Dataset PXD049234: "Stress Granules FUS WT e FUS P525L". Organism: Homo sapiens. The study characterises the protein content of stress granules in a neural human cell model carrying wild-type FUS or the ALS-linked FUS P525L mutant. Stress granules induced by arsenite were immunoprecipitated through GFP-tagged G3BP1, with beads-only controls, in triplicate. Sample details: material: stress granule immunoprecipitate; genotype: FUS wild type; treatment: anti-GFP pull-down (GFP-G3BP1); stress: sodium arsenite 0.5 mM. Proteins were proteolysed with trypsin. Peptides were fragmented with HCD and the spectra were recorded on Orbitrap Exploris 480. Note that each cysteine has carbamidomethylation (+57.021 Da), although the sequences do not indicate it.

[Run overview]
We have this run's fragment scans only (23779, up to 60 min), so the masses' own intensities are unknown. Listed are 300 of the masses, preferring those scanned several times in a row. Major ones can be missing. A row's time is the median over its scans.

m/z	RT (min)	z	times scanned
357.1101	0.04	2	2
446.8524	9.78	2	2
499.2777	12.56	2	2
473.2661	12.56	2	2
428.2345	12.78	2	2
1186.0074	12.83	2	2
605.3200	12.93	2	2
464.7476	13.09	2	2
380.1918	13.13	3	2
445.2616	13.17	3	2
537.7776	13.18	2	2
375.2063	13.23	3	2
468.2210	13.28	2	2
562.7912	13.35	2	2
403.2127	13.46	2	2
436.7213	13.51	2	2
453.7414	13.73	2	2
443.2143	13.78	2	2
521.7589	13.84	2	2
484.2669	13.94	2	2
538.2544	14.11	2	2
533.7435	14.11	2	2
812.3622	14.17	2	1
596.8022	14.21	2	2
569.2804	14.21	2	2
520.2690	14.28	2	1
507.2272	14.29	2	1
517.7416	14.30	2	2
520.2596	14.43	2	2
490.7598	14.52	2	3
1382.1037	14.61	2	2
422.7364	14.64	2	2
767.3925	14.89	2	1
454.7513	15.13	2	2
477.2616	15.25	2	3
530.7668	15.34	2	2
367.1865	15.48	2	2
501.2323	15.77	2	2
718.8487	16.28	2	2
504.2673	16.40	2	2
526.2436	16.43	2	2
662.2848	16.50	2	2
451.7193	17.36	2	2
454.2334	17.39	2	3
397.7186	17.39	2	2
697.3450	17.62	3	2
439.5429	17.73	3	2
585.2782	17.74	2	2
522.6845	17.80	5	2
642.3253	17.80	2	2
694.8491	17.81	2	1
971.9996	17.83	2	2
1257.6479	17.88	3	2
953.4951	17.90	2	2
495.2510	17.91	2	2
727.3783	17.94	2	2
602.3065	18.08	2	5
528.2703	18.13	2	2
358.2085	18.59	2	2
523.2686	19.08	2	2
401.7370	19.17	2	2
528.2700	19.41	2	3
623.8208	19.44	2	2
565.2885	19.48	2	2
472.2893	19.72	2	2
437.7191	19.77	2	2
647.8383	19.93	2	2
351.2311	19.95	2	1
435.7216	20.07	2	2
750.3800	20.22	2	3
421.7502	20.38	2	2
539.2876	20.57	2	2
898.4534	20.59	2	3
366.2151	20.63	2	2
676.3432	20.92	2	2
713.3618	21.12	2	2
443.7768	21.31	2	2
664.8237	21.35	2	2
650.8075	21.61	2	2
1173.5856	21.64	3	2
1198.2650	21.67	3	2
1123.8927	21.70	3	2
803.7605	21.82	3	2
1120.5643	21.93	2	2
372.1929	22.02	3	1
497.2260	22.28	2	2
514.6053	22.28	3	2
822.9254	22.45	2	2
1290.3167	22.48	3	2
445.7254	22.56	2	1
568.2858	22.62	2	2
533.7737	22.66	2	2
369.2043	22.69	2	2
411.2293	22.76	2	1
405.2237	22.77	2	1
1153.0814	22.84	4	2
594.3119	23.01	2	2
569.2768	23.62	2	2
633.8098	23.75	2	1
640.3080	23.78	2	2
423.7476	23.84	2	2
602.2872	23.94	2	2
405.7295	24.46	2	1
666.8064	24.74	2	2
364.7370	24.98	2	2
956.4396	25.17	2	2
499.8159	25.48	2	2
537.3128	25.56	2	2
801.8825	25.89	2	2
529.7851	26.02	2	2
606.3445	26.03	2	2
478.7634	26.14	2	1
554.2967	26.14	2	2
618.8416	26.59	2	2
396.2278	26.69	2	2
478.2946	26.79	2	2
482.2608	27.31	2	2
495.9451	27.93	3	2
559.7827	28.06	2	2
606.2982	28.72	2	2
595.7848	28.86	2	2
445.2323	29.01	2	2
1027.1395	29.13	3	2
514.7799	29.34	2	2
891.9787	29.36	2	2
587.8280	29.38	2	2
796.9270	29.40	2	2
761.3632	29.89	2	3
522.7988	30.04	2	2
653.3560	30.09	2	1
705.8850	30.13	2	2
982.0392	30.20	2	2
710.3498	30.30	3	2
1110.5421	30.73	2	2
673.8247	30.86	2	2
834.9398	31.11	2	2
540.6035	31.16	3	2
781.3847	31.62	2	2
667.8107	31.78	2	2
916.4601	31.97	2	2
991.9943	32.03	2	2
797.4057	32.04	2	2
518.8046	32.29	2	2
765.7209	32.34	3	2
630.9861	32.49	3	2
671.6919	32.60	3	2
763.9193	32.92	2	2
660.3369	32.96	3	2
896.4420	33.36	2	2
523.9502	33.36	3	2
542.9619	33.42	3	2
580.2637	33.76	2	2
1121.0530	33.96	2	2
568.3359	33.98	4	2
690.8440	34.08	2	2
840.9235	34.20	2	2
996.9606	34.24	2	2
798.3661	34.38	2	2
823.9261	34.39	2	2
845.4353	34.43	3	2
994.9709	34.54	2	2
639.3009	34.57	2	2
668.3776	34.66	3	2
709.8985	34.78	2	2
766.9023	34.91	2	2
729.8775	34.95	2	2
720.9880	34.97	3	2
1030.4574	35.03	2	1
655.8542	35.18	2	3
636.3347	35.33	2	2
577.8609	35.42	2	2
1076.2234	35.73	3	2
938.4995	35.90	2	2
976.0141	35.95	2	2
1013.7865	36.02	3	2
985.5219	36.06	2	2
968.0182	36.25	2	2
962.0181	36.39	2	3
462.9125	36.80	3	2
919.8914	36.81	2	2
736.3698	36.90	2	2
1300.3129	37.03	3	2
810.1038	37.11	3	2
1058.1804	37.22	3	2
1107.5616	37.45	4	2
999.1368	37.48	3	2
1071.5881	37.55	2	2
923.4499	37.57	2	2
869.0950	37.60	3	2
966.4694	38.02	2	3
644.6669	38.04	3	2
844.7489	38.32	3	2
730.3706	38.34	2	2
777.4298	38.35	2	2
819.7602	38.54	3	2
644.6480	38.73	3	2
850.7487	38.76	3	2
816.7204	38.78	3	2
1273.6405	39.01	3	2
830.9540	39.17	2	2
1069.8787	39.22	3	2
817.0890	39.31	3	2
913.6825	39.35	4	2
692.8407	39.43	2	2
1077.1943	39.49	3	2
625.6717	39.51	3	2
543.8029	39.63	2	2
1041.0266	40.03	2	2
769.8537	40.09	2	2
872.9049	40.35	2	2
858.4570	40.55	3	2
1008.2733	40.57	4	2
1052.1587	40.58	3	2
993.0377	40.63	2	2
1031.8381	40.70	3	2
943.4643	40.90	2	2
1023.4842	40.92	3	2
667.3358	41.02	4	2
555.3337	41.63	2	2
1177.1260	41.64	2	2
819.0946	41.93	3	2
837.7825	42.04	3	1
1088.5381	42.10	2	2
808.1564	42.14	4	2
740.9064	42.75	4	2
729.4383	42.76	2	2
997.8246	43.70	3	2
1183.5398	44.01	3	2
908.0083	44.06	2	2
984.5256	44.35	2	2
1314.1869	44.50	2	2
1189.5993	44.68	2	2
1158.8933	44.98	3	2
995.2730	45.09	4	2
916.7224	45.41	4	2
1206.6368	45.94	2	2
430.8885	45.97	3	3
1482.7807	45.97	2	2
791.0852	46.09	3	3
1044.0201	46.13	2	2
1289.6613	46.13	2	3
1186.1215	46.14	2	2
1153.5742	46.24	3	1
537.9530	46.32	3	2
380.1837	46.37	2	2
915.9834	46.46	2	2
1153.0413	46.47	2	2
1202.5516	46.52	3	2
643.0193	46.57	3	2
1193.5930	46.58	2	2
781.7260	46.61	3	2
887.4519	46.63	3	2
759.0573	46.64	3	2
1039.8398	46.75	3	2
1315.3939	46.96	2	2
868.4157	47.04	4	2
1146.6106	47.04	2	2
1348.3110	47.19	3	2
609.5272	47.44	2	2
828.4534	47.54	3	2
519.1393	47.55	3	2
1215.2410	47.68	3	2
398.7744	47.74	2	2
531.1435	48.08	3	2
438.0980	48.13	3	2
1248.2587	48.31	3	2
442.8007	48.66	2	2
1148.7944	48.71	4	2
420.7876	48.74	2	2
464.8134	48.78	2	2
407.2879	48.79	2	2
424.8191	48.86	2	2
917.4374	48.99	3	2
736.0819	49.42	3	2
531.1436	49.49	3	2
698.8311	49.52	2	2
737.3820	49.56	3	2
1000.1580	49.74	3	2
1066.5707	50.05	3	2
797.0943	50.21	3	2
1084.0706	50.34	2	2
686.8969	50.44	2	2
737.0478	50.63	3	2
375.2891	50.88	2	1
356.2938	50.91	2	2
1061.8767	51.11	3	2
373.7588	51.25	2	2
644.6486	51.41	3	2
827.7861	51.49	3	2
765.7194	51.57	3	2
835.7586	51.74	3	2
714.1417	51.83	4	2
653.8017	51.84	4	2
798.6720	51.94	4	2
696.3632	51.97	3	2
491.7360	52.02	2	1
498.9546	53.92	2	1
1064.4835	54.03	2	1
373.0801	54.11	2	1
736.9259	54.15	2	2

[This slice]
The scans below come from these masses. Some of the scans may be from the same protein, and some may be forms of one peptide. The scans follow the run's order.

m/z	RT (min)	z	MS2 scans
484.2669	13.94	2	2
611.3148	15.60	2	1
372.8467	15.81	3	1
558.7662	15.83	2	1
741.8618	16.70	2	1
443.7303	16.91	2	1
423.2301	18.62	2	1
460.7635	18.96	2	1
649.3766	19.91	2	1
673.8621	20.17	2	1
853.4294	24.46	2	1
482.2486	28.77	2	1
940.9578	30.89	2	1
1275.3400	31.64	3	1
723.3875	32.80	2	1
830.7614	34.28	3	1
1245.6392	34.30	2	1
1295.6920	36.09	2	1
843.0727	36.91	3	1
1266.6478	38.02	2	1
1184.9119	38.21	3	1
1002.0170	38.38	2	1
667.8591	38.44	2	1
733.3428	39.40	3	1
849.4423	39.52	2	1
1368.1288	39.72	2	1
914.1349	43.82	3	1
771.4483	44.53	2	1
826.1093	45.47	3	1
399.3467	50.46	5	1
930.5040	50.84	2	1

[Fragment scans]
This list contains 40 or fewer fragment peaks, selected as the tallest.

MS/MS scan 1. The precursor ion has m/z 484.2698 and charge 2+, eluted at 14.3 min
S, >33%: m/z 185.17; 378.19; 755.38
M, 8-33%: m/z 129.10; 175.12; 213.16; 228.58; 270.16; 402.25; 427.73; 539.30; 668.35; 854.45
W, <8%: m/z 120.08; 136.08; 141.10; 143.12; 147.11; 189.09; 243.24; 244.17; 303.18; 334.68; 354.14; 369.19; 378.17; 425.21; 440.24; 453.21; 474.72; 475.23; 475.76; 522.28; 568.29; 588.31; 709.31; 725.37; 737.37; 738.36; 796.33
Assignment: LVSEHVQR (0.99)
Protein: Centrosome-associated protein ALMS1 (ALMS1, Q8TCU4)
Peak identities: y6 (755.38), a2 (185.17), y6++ (378.19), y4 (539.30), y4++ (270.16), y7++ (427.73), y1 (175.12), b2 (213.16), y5 (668.35), y3 (402.25), y7 (854.45), y2 (303.18), y6-NH3 (738.36), int(SEH) (354.14), int(VSEH) (453.21), y6-H2O (737.37), y6-H2O++ (369.19), prec-NH3++ (475.76), y5++ (334.68), y4-NH3 (522.28)

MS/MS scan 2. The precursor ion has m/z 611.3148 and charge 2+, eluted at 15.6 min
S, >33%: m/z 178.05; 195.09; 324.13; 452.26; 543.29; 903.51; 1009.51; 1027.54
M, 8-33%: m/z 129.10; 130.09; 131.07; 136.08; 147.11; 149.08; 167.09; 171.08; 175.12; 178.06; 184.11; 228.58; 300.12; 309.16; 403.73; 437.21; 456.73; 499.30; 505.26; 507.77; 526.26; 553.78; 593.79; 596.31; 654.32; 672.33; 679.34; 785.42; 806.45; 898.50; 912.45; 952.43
Assignment: GHEIIEPGNQK (0.99)
Protein: Centrosome-associated protein ALMS1 (ALMS1, Q8TCU4)
Peak identities: b2 (195.09), y5 (543.29), b3 (324.13), y9 (1027.54), y1-H2O (129.10), b4 (437.21), a2 (167.09), y8 (898.50), y7 (785.42), b6 (679.34), y6 (672.33), y5-NH3 (526.26), y6-H2O (654.32), y1 (147.11), y1-NH3 (130.09)
Probable second peptide in the scan: NPPPNSDPNLR, charge 2, m/z 610.80; its peaks: y1 (175.12), b3 (309.16), y4 (499.30), y8 (912.45), y9 (1009.51)

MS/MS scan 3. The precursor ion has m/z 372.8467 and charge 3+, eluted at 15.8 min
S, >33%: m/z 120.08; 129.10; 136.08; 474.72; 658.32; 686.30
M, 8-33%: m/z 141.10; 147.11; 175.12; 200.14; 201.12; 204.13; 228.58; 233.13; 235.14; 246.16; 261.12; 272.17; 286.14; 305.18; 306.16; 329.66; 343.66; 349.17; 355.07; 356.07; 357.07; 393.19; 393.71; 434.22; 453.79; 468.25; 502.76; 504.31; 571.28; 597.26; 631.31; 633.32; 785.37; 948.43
Assignment: APYVDHQMR (0.99)
Protein: Centrosome-associated protein ALMS1 (ALMS1, Q8TCU4)
Peak identities: Imm-Y (136.08), y7++ (474.72), y5 (686.30), y1 (175.12), y8+++ (349.17), y4 (571.28), y3 (434.22), y6 (785.37), a2 (141.10), y6++ (393.19), y5++ (343.66), y4++ (286.14), y7 (948.43), y2 (306.16)

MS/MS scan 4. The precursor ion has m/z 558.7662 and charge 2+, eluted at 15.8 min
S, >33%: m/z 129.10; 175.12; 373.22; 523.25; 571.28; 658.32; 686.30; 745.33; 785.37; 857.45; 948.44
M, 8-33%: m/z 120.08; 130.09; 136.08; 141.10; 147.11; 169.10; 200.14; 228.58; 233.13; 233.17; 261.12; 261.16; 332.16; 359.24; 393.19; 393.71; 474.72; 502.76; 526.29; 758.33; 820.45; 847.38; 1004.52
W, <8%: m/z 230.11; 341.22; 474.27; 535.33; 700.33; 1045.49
The same neutral mass as scan 3, at another charge and at about the same time. Recurring here: that scan's y1, y4, y5, y6, y6++, y7 and y7++.
Assignment: APYVDHQMR (0.99)
Protein: Centrosome-associated protein ALMS1 (ALMS1, Q8TCU4)
Peak identities: y7 (948.44), y1 (175.12), y8++ (523.25), y6 (785.37), y4 (571.28), y5 (686.30), b2 (169.10), Imm-Y (136.08), a2 (141.10), int(PY-CO) (233.13), int(PY) (261.12), y7++ (474.72), b3 (332.16), y6++ (393.19), y8 (1045.49)

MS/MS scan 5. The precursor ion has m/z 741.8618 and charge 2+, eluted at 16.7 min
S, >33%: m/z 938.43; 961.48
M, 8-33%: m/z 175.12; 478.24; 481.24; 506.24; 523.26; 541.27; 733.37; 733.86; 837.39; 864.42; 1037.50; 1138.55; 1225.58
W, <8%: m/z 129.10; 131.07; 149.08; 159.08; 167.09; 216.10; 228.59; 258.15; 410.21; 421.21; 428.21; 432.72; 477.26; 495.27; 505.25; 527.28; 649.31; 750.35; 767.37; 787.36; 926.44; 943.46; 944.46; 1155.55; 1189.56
Assignment: TGVSTVTSTSYSHR (0.99)
Protein: Centrosome-associated protein ALMS1 (ALMS1, Q8TCU4)
Peak identities: y8 (938.43), y9 (1037.50), y11 (1225.58), y7 (837.39), y1 (175.12), y10 (1138.55), b3 (258.15), b2 (159.08), y6 (750.35), y5 (649.31), b6-H2O (527.28), b5-H2O (428.21)

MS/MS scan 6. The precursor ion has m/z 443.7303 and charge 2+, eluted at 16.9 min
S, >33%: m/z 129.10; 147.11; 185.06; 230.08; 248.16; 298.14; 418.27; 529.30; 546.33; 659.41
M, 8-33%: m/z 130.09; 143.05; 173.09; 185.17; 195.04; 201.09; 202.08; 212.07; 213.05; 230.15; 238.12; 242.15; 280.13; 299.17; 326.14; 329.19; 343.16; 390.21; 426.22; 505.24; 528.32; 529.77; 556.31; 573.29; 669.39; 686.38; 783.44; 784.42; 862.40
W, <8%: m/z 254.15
Assignment: AELFGHGR (0.90)
Protein: Centrosome-associated protein ALMS1 (ALMS1, Q8TCU4)
Peak identities: y5 (573.29), b2 (201.09), y6 (686.38), a2 (173.09), y4 (426.22)

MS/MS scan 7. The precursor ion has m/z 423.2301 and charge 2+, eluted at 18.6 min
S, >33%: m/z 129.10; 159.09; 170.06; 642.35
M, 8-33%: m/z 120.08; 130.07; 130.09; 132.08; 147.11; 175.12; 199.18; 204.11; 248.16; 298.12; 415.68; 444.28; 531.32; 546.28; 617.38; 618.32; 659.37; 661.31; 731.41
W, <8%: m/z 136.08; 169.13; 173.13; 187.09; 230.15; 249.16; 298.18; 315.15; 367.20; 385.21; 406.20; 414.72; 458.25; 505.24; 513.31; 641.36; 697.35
Assignment: WQSPSIK (0.99)
Protein: Laminin subunit alpha-2 (LAMA2, P24043)
Peak identities: Imm-W (159.09), y6-NH3 (642.35), y1-H2O (129.10), y5 (531.32), y1 (147.11), y6 (659.37), y4 (444.28), b2-NH3 (298.12), y1-NH3 (130.09), y6-H2O (641.36), int(PSI) (298.18), b2 (315.15), int(SPSI) (385.21), y5-H2O (513.31), prec-NH3++ (414.72)

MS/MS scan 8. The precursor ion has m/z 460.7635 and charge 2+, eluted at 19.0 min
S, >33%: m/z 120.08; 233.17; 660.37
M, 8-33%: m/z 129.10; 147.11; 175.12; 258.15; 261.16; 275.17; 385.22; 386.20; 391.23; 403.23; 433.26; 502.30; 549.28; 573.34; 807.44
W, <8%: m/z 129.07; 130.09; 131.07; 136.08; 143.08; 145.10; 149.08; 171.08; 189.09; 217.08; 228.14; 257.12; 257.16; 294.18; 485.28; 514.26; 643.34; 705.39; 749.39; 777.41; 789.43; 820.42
Assignment: LFSAVQQK (0.99)
Protein: POC1 centriolar protein homolog B (POC1B, Q8TC44)
Peak identities: Imm-F (120.08), y6 (660.37), a2 (233.17), y7 (807.44), y3-NH3 (386.20), y2 (275.17), y2-NH3 (258.15), y1-H2O (129.10), y4 (502.30), y3-H2O (385.22), y5 (573.34), y3 (403.23), y1 (147.11), b2 (261.16), y1-NH3 (130.09), int(QQ) (257.12), y7-H2O (789.43), int(VQ) (228.14), y2-H2O (257.16), y6-NH3 (643.34)

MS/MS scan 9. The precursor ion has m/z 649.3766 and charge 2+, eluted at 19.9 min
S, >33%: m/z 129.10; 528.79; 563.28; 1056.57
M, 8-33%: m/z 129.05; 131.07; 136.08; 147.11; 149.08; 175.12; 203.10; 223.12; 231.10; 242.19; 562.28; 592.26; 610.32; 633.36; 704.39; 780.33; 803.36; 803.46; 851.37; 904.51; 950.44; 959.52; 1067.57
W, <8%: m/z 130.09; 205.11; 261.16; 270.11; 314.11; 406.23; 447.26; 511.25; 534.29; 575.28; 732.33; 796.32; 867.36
Assignment: LKPGDQLVSVNK (0.90)
Protein: Syntaxin-binding protein 4 (STXBP4, Q6ZWJ1)
Peak identities: y1-H2O (129.10), y10 (1056.57), y10++ (528.79), y1 (147.11), b2 (242.19), y9 (959.52), int(PGDQLV) (610.32), y2 (261.16), y4 (447.26), y1-NH3 (130.09), int(PGDQL) (511.25), int(PGD) (270.11)

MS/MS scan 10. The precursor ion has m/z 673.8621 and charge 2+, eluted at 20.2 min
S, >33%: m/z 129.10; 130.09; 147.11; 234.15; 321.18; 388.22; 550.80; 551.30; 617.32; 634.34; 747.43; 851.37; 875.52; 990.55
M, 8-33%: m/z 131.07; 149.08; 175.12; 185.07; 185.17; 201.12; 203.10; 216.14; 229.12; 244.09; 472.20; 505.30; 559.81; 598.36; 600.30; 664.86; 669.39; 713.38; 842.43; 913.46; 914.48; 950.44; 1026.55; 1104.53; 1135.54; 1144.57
Assignment: LDQDKIEALSSK (0.99)
Protein: TNF receptor-associated factor 2 (TRAF2, Q12933)
Peak identities: y1-H2O (129.10), y7 (747.43), y11++ (617.32), y3 (321.18), y6 (634.34), y10-NH3++ (551.30), y2 (234.15), y9 (990.55), y1 (147.11), y8 (875.52), y10-H2O++ (550.80), y1-NH3 (130.09), b8 (913.46), y10++ (559.81), prec-H2O++ (664.86), y5 (505.30), int(DQ) (244.09), b6 (713.38), b2 (229.12), b7 (842.43), a2 (201.12), b5 (600.30), y2-H2O (216.14), b9 (1026.55), b4 (472.20)
Probable second peptide in the scan: TTTENMAPIPGSK, charge 2, m/z 673.83; its peaks: b2 (203.10), y4 (388.22), y6 (598.36), y7 (669.39), y9 (914.48), y11 (1144.57)

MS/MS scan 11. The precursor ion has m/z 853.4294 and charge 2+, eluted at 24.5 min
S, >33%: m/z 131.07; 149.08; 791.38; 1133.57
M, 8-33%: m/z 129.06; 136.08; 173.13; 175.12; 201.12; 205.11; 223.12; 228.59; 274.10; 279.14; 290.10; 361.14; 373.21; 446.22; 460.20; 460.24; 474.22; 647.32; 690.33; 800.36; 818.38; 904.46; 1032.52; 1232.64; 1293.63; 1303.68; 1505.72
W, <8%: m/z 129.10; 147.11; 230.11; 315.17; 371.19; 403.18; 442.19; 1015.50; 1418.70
Assignment: LSSDAVTQITTESPEK (0.99)
Protein: Centrosome-associated protein ALMS1 (ALMS1, Q8TCU4)
Peak identities: y10 (1133.57), y7 (791.38), y11 (1232.64), y8 (904.46), y9 (1032.52), y3 (373.21), int(SSDA) (361.14), y4 (460.24), y14 (1505.72), b2 (201.12), y6 (690.33), y12 (1303.68), int(SDA) (274.10), b5 (474.22), a2 (173.13), int(SSD) (290.10), a5 (446.22), b4 (403.18), y13 (1418.70), y9-NH3 (1015.50), y1-H2O (129.10), y1 (147.11), int(TQ) (230.11)

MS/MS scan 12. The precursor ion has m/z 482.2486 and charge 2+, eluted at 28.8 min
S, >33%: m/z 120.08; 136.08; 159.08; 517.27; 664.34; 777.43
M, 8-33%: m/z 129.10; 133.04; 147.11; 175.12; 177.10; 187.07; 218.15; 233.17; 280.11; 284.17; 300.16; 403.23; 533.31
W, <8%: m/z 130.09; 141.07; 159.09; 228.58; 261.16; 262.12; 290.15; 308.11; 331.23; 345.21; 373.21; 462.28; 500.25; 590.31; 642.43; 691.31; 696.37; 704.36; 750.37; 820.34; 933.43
Assignment: DALFNIDR (0.99)
Protein: Centrosome-associated protein ALMS1 (ALMS1, Q8TCU4)
Peak identities: y5 (664.34), Imm-F (120.08), y4 (517.27), a2 (159.08), y6 (777.43), y1 (175.12), b2 (187.07), int(LF-CO) (233.17), b3 (300.16), y3 (403.23), int(LF) (261.16), y2 (290.15), int(FN) (262.12), y4-NH3 (500.25)
Probable second peptide in the scan: KSEIEYYAMLAK, charge 3, m/z 482.58; its peaks: y1 (147.11), y2 (218.15), y3 (331.23), y4 (462.28), y5 (533.31), y6 (696.37), b6 (750.37)

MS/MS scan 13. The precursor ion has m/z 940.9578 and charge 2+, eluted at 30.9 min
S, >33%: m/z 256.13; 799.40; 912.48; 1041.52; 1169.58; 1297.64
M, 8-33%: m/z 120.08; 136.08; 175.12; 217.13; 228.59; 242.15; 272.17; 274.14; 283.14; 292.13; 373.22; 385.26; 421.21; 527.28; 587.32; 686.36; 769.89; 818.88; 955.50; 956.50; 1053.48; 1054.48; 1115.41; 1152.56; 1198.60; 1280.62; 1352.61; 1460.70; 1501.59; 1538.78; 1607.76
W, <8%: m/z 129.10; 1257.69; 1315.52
Assignment: SSVFYQQELPDSDLPR (0.99)
Protein: Centrosome-associated protein ALMS1 (ALMS1, Q8TCU4)
Peak identities: y7 (799.40), y10 (1169.58), y9 (1041.52), b3-H2O (256.13), y8 (912.48), y11 (1297.64), y12 (1460.70), Imm-Y (136.08), y5 (587.32), y3 (385.26), y11-NH3 (1280.62), b3 (274.14), Imm-F (120.08), y2 (272.17), y1 (175.12), y10-NH3 (1152.56), int(YQ) (292.13), b4 (421.21), y13 (1607.76)

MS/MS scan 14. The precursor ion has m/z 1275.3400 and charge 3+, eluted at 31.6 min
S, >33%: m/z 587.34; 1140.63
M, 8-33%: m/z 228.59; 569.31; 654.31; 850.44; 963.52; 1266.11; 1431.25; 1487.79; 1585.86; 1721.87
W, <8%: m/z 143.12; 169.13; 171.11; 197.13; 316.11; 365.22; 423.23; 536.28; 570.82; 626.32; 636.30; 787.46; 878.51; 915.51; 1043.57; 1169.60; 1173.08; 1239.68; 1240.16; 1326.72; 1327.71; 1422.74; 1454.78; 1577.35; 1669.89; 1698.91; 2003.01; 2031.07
Assignment: GLEEGPAPVLPTGQGKPVAQGGLTDQSVPGAQTVPETLK (0.90)
Protein: Protein NYNRIN (NYNRIN, Q9P2P1)
Peak identities: y11 (1140.63), y5 (587.34), y29++ (1431.25), y32++ (1585.86), y30++ (1487.79), b9 (850.44), b10 (963.52), b7 (654.31), int(PTGQGK) (569.31), a2 (143.12), y12 (1239.68), b7-H2O (636.30), y14 (1454.78), y11++ (570.82), int(PV-CO) (169.13), y7 (787.46), y32-NH3++ (1577.35), y34++ (1669.89), int(PV) (197.13), a7 (626.32), int(PAPV) (365.22), y13 (1326.72), y10 (1043.57), b2 (171.11), y29-NH3++ (1422.74), y8 (915.51), int(EEG) (316.11)

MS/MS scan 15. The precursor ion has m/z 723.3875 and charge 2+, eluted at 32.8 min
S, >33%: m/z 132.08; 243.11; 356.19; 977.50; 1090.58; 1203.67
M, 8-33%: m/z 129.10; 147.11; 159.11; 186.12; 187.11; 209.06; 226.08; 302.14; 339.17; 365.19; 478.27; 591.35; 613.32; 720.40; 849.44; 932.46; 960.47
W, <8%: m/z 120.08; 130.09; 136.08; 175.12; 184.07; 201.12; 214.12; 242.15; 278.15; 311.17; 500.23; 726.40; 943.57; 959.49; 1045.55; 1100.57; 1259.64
Assignment: NQILQEELLSMK (0.99)
Protein: Ankyrin repeat domain-containing protein 26 (ANKRD26, Q9UPS8)
Peak identities: b2 (243.11), y9 (1090.58), y10 (1203.67), b3 (356.19), y8 (977.50), b2-NH3 (226.08), y1-H2O (129.10), y7 (849.44), y3 (365.19), y1 (147.11), y8-NH3 (960.47), y4 (478.27), b3-NH3 (339.17), y6 (720.40), y5 (591.35), y8-H2O (959.49), y1-NH3 (130.09), int(QI) (242.15), int(LQEE) (500.23), int(LS) (201.12), y2 (278.15)

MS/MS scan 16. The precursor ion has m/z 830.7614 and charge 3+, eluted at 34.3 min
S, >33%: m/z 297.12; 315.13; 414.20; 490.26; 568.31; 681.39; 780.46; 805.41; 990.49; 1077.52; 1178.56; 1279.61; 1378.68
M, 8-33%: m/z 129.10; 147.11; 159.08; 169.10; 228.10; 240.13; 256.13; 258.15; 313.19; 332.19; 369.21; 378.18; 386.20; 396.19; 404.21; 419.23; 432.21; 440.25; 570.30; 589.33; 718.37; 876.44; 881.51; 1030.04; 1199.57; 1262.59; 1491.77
Assignment: ASSSVPASLAQLVTTSNASEVASGQK (0.99)
Protein: Centrosomal protein of 120 kDa (CEP120, Q8N960)
Peak identities: y13 (1279.61), y8 (805.41), y11 (1077.52), b5-H2O (414.20), y14 (1378.68), y12 (1178.56), b4-H2O (315.13), y10 (990.49), y5 (490.26), int(PASLAQ) (568.31), y4 (419.23), int(PAS) (256.13), y9 (876.44), y6 (589.33), a5 (404.21), b5 (432.21), b2 (159.08), y15 (1491.77), int(PASLA) (440.25), y7 (718.37), b3-H2O (228.10), y3 (332.19), y13-NH3 (1262.59), int(PASL) (369.21), y1-H2O (129.10), y21++ (1030.04), y1 (147.11), int(PA) (169.10), int(LAQ) (313.19), y2-NH3 (258.15)

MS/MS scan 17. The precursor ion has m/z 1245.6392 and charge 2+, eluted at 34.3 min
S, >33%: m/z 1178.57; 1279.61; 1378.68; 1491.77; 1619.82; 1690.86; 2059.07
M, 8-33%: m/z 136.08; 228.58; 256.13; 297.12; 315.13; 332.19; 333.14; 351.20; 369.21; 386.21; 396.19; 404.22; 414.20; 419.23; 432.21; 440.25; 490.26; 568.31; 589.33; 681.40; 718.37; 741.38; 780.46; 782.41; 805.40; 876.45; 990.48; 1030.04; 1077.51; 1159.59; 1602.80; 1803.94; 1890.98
Same neutral mass as scan 16, at another charge and at about the same time. The peaks in common include that scan's y9, y10, y11, y12, y13, y14, y15 and y21++.
Assignment: ASSSVPASLAQLVTTSNASEVASGQK (0.99)
Protein: Centrosomal protein of 120 kDa (CEP120, Q8N960)
Peak identities: y13 (1279.61), y14 (1378.68), y21 (2059.07), y15 (1491.77), y17 (1690.86), y16 (1619.82), y12 (1178.57), y11 (1077.51), b5-H2O (414.20), b4-H2O (315.13), y5 (490.26), int(PASLAQ) (568.31), y21++ (1030.04), int(PASLA) (440.25), y9 (876.45), y10 (990.48), y4 (419.23), y8 (805.40), y19 (1890.98), a5 (404.22), int(PAS) (256.13), y6 (589.33), y16-NH3 (1602.80), y18 (1803.94), y3 (332.19), int(PASL) (369.21), y7 (718.37), b5 (432.21), b4 (333.14), b9-H2O (782.41)

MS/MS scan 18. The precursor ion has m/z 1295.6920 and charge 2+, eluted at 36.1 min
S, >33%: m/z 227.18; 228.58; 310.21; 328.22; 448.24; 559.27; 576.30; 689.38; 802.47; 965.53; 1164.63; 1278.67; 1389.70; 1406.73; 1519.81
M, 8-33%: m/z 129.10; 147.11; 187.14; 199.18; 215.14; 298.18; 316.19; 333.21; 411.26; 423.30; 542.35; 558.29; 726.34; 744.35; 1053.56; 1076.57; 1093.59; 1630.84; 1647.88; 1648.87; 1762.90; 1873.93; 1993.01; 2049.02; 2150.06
Assignment: EKPIIFSQQTLPDFLFPEEALK (0.60) / IITITGTQDQIQNAQYLLQNSVK via the M+1 peak (0.15) / something else (0.25)
Protein: Centrosome-associated protein ALMS1 (ALMS1, Q8TCU4), if the peptide is right
Peak identities (top candidate): y13 (1519.81), y9 (1093.59), y14 isotope (1648.87), y14 (1647.88), y1 (147.11), y9-NH3 (1076.57), y1-H2O (129.10), b9-H2O (1053.56), y17-NH3 (1993.01), y14-NH3 (1630.84)

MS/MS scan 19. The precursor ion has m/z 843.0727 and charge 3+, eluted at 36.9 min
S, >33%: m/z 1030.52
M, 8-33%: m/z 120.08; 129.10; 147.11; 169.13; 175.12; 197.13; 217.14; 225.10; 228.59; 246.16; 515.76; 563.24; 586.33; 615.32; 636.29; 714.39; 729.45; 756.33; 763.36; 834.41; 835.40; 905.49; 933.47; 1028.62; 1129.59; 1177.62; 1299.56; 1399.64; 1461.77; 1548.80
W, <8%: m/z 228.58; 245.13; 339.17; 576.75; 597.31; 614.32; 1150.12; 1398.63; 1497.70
Assignment: FNDEHIPDSPFVVPVASLSDDAR (0.99)
Protein: Filamin-C (FLNC, Q14315)
Peak identities: y10 (1030.52), y8 (834.41), b6 (756.33), y2 (246.16), int(VP-CO) (169.13), y7 (763.36), b11 (1299.56), y1 (175.12), Imm-F (120.08), y10++ (515.76), y9 (933.47), int(VP) (197.13), b12 isotope (1399.64), y11 (1129.59), y5 (563.24), b10++ (576.75), b13 (1497.70), int(PF) (245.13), b12 (1398.63)

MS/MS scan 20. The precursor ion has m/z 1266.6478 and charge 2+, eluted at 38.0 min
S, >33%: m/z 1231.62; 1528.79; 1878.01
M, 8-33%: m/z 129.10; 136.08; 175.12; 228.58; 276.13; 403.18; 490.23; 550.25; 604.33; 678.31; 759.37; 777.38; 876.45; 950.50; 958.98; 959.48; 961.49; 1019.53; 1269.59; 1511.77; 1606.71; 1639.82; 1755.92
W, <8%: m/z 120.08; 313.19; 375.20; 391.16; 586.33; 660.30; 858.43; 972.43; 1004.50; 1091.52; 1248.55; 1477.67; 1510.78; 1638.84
Assignment: SSLDFQVVQPSLPDSNTITQDLK (0.90)
Protein: Centrosome-associated protein ALMS1 (ALMS1, Q8TCU4)
Peak identities: y14 (1528.79), y11 (1231.62), y15-NH3 (1639.82), b7 (777.38), b6 (678.31), y16 (1755.92), y5 (604.33), y9 (1019.53), b7-H2O (759.37), y1-H2O (129.10), b4 (403.18), b5 (550.25), int(DFQV) (490.23), int(FQ) (276.13), b8 (876.45), y14-NH3 (1511.77), int(DFQ) (391.16), int(FQV) (375.20), b6-H2O (660.30), b9 (1004.50), y14-H2O (1510.78), y15-H2O (1638.84), Imm-F (120.08), b8-H2O (858.43)

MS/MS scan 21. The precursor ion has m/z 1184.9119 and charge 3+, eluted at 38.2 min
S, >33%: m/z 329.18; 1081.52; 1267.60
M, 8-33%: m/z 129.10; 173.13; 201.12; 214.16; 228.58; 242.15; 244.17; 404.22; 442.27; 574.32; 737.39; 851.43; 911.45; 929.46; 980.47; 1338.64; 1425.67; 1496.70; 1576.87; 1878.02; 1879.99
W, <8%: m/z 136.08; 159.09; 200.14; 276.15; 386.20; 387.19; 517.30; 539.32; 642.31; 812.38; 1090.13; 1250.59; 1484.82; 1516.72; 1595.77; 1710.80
Assignment: TVQIPITSENSTVGLSNTDVASAWTENYGLQEK (0.99)
Protein: Syntaxin-binding protein 4 (STXBP4, Q6ZWJ1)
Peak identities: b3 (329.18), y10 (1267.60), y9 (1081.52), y12 (1425.67), y1-H2O (129.10), y13 (1496.70), y5 (574.32), b4 (442.27), y8 (980.47), a2 (173.13), y11 (1338.64), b2 (201.12), y7 (851.43), y6 (737.39), int(QI) (242.15), int(QI-CO) (214.16), y3 (404.22), y15 (1710.80), y14 (1595.77), y2 (276.15), int(PITSEN) (642.31), y3-NH3 (387.19), y4 (517.30), Imm-Y (136.08), Imm-W (159.09), b5 (539.32), y3-H2O (386.20)

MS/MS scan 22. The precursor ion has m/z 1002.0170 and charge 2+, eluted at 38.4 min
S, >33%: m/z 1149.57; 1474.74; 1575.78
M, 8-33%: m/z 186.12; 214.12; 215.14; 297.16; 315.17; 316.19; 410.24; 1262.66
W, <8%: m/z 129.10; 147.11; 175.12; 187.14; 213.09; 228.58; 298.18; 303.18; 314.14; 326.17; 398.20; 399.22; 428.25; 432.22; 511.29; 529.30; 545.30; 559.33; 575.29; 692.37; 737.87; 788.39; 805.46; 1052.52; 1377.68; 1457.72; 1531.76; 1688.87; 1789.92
Assignment: NVTITPDLPSCIFLEQR (0.99)
Protein: Centrosome-associated protein ALMS1 (ALMS1, Q8TCU4)
Peak identities: y12 (1474.74), y9 (1149.57), y13 (1575.78), b3-H2O (297.16), y10 (1262.66), b2 (214.12), a2 (186.12), b3 (315.17), b4-H2O (410.24), int(TIT) (316.19), int(TI) (215.14), y14 (1688.87), y11 (1377.68), y2 (303.18), b5 (529.30), int(PD) (213.09), y15 (1789.92), int(TI-CO) (187.14), y5 (692.37), y1 (175.12), y12++ (737.87), int(PDL) (326.17), b4 (428.25), y13++ (788.39), int(LPS) (298.18), int(TPD) (314.14), b5-H2O (511.29), y12-NH3 (1457.72), y8 (1052.52), y4 (545.30), y9++ (575.29), y3 (432.22), y6 (805.46)

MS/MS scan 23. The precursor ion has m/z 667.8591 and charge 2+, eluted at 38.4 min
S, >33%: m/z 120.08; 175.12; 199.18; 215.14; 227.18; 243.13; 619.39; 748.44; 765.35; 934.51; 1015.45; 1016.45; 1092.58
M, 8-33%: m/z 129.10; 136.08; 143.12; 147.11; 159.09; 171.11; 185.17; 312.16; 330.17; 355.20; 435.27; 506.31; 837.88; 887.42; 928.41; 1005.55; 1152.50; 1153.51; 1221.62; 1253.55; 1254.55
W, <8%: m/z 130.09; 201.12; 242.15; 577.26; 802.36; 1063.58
Assignment: LESAWEIAFIR (0.99)
Protein: Syntaxin-binding protein 4 (STXBP4, Q6ZWJ1)
Peak identities: y9 (1092.58), y7 (934.51), y6 (748.44), a2 (215.14), b2 (243.13), y1 (175.12), Imm-F (120.08), y5 (619.39), Imm-W (159.09), y8 (1005.55), y4 (506.31), b3 (330.17), y10 (1221.62), b3-H2O (312.16), y3 (435.27)
Probable second peptide in the scan: LLVATTFTHSYPFCWR, charge 3, m/z 667.00; its peaks: b2 (227.18), y5 (765.35), y6 (928.41), y7 (1015.45), y8 (1152.50), y9 (1253.55)

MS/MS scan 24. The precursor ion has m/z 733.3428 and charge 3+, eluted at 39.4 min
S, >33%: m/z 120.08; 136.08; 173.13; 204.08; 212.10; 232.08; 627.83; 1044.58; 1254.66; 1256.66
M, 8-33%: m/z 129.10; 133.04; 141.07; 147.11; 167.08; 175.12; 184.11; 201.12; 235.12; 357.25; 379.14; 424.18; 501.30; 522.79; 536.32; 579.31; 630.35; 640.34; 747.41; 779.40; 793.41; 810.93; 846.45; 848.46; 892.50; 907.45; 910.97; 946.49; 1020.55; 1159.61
Assignment: CAFDFATMPHQLQDTFLR (0.99)
Protein: Centrosomal protein of 120 kDa (CEP120, Q8N960)
Peak identities: y10 (1254.66), a2 (204.08), Imm-F (120.08), b2 (232.08), y10++ (627.83), y8 (1020.55), y6 (779.40), y1 (175.12), a1 (133.04), y7 (892.50), y9++ (579.31), y4 (536.32), b3 (379.14)

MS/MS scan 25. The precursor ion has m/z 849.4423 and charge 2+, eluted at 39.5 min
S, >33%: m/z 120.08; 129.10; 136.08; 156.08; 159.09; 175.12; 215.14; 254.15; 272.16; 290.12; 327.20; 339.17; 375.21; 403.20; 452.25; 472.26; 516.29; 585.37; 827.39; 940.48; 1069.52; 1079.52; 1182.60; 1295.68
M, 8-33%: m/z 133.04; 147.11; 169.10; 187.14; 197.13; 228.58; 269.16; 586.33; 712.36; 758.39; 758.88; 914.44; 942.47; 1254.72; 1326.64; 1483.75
Assignment: ITGMLLEIDNSELLH (0.99)
Protein: Polyadenylate-binding protein 1 (PABPC1, P11940) (or a close relative)
Peak identities: y10 (1182.60), y9 (1069.52), b3-H2O (254.15), y1 (156.08), y7 (827.39), b4 (403.20), y8 (940.48), int(TGM) (290.12), y11 (1295.68), a4 (375.21), b3 (272.16), b5 (516.29), b2 (215.14), y2 (269.16), y6 (712.36), a2 (187.14), y13 (1483.75), b2-H2O (197.13)

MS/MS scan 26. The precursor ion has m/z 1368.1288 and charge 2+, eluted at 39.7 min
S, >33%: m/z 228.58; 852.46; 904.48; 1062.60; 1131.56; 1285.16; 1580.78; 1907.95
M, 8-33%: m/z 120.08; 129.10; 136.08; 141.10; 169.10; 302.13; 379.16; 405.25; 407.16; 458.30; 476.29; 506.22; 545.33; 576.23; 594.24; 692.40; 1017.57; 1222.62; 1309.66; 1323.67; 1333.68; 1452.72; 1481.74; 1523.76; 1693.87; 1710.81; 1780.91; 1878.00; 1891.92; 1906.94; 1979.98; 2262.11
Assignment: SDGFVYCPVNDATYEIPDFSPTIK (0.90)
Protein: WD repeat-containing protein 19 (WDR19, Q8NEZ3)
Peak identities: y8 (904.48), y17 isotope (1907.95), y17 (1906.94), y4 (458.30), b5 (506.22), Imm-Y (136.08), y1-H2O (129.10), y5 (545.33), a4 (379.16), b4 (407.16), y11 (1309.66), y13 (1481.74), Imm-F (120.08), y9 (1017.57), y15 (1710.81), y6 (692.40)

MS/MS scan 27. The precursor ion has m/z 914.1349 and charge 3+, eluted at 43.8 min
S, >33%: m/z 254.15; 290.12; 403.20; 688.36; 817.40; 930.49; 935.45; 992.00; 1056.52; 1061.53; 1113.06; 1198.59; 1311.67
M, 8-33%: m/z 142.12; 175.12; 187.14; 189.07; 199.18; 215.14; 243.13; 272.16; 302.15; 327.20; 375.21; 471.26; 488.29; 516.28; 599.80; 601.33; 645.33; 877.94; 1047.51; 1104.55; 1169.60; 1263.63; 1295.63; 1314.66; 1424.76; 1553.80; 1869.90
Against scan 25, the neutral mass is about 1042.51 Da heavier. The peaks in common include that scan's b2, b3, b4 and b5. Moved by the same mass: scan 25's y1 to 1198.59 (y10 here), y2 to 1311.67 (y11 here), y7 to 1869.90 (y16 here).
Assignment: ITGMLLEIDNSELLHMLESPESLR (0.99)
Protein: Polyadenylate-binding protein 1 (PABPC1, P11940) (or a close relative)
Peak identities: y10 (1198.59), y9 (1061.53), y19++ (1113.06), y18++ (1056.52), y8 (930.49), b3-H2O (254.15), b4 (403.20), y6 (688.36), y17++ (992.00), y11 (1311.67), int(TGM) (290.12), y16++ (935.45), y7 (817.40), y20++ (1169.60), a2 (187.14), b3 (272.16), b5 (516.28), b2 (215.14), y5 (601.33), a4 (375.21), y15++ (877.94), y12 (1424.76), y22++ (1263.63), int(GML) (302.15), y18-H2O++ (1047.51), a5 (488.29), y10++ (599.80), y1 (175.12), y16 (1869.90), y13 (1553.80), int(LE) (243.13), int(GM) (189.07), y19-NH3++ (1104.55)

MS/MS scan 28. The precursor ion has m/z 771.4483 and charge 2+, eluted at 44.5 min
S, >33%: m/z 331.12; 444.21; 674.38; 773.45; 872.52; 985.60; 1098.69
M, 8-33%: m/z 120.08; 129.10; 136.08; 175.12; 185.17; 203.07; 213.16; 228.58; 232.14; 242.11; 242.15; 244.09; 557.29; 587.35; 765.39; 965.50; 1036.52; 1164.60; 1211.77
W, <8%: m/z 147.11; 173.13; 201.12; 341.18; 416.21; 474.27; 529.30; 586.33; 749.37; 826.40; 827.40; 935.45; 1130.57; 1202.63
Assignment: SDQLLIVVSILEGR (0.99)
Protein: Centrosomal protein of 120 kDa (CEP120, Q8N960)
Peak identities: y9 (985.60), y8 (872.52), y10 (1098.69), y7 (773.45), b3 (331.12), b4 (444.21), y6 (674.38), b5 (557.29), y11 (1211.77), y1 (175.12), y2 (232.14), int(IV-CO) (185.17), b2 (203.07), int(DQ) (244.09), y5 (587.35), int(QL) (242.15), int(IV) (213.16), y4 (474.27), int(SI-CO) (173.13), int(SI) (201.12), a4 (416.21), a5 (529.30)

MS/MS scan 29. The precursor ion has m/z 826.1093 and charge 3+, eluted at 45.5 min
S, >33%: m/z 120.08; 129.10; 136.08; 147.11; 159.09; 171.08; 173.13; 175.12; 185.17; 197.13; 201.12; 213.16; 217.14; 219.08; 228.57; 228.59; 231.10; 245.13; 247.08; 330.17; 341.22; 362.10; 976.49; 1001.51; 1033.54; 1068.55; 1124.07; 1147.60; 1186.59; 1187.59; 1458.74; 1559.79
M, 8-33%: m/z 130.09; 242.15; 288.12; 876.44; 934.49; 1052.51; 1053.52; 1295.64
Assignment: IVQAISLLDDLDKELNNYIMR (0.90)
Protein: Nucleolar protein 58 (NOP58, Q9Y2X3)
Peak identities: a2 (185.17), Imm-Y (136.08), b2 (213.16), y16++ (976.49), y1 (175.12), b3 (341.22), y19-NH3++ (1124.07), y18++ (1068.55), y10 (1295.64), y14++ (876.44), y8 isotope (1053.52), y8 (1052.51)

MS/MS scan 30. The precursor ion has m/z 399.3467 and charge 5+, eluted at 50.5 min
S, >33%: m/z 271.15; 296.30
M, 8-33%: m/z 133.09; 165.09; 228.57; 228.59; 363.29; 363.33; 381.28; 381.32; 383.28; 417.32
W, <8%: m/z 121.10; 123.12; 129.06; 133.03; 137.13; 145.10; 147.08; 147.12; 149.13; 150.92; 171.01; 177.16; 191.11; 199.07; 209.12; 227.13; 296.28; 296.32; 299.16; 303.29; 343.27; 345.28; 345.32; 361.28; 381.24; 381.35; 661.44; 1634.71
Assignment: unassigned

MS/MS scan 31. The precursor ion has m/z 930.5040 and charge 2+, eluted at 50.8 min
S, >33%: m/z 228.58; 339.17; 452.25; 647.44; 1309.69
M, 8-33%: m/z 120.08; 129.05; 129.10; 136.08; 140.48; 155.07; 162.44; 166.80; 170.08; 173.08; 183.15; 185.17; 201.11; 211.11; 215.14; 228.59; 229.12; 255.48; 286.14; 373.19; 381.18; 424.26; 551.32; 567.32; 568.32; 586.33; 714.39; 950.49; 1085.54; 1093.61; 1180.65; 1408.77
Assignment: unidentified

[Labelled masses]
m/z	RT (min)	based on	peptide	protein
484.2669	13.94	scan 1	LVSEHVQR	ALMS1
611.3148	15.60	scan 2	GHEIIEPGNQK	ALMS1
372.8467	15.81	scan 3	APYVDHQMR	ALMS1
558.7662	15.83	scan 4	APYVDHQMR	ALMS1
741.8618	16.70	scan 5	TGVSTVTSTSYSHR	ALMS1
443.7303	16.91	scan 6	AELFGHGR	ALMS1
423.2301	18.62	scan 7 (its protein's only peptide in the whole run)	WQSPSIK	LAMA2 (rests on one peptide)
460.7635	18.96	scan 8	LFSAVQQK	POC1B
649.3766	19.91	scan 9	LKPGDQLVSVNK	STXBP4
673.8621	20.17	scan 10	LDQDKIEALSSK	TRAF2
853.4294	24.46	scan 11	LSSDAVTQITTESPEK	ALMS1
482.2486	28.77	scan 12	DALFNIDR	ALMS1
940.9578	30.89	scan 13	SSVFYQQELPDSDLPR	ALMS1
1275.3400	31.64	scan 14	GLEEGPAPVLPTGQGKPVAQGGLTDQSVPGAQTVPETLK	NYNRIN
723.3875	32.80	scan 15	NQILQEELLSMK	ANKRD26
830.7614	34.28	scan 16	ASSSVPASLAQLVTTSNASEVASGQK	CEP120
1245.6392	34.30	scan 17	ASSSVPASLAQLVTTSNASEVASGQK	CEP120
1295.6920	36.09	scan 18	EKPIIFSQQTLPDFLFPEEALK (uncertain)	ALMS1, if the peptide is right
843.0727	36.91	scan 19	FNDEHIPDSPFVVPVASLSDDAR	FLNC
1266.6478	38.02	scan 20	SSLDFQVVQPSLPDSNTITQDLK	ALMS1
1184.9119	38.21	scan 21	TVQIPITSENSTVGLSNTDVASAWTENYGLQEK	STXBP4
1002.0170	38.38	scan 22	NVTITPDLPSCIFLEQR	ALMS1
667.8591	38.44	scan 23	LESAWEIAFIR	STXBP4
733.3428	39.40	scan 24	CAFDFATMPHQLQDTFLR	CEP120
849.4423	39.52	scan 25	ITGMLLEIDNSELLH	PABPC1 (or a close relative)
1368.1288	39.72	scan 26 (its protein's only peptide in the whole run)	SDGFVYCPVNDATYEIPDFSPTIK	WDR19 (rests on one peptide)
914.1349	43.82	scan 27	ITGMLLEIDNSELLHMLESPESLR	PABPC1 (or a close relative)
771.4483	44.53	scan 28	SDQLLIVVSILEGR	CEP120
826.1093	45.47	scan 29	IVQAISLLDDLDKELNNYIMR	NOP58
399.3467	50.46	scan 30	no label	-
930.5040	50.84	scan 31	no label	-

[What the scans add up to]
- Scans 1, 2, 3, 4, 5, 6, 11, 12, 13, 20 and 22: 10 peptides of Centrosome-associated protein ALMS1 (ALMS1, Q8TCU4). These scans cover residues 961-976, 1796-1809, 2197-2204, 2545-2552, 2869-2885, 2935-2943, 3121-3143, 3196-3211, 3226-3236 and 4077-4084 of its 4168 residues. Scan 18 may belong here too.
- Scans 9, 21 and 23: 3 peptides of Syntaxin-binding protein 4 (STXBP4, Q6ZWJ1). These scans cover residues 64-75, 97-107 and 174-206 of its 553 residues.
- Scans 16, 17, 24 and 28: 3 peptides of Centrosomal protein of 120 kDa (CEP120, Q8N960). These scans cover residues 5-18, 419-444 and 510-527 of its 986 residues.
- Scans 25 and 27: 2 peptides of Polyadenylate-binding protein 1 (PABPC1, P11940). These scans cover residues 581-604 of its 636 residues. Each could also come from a close relative.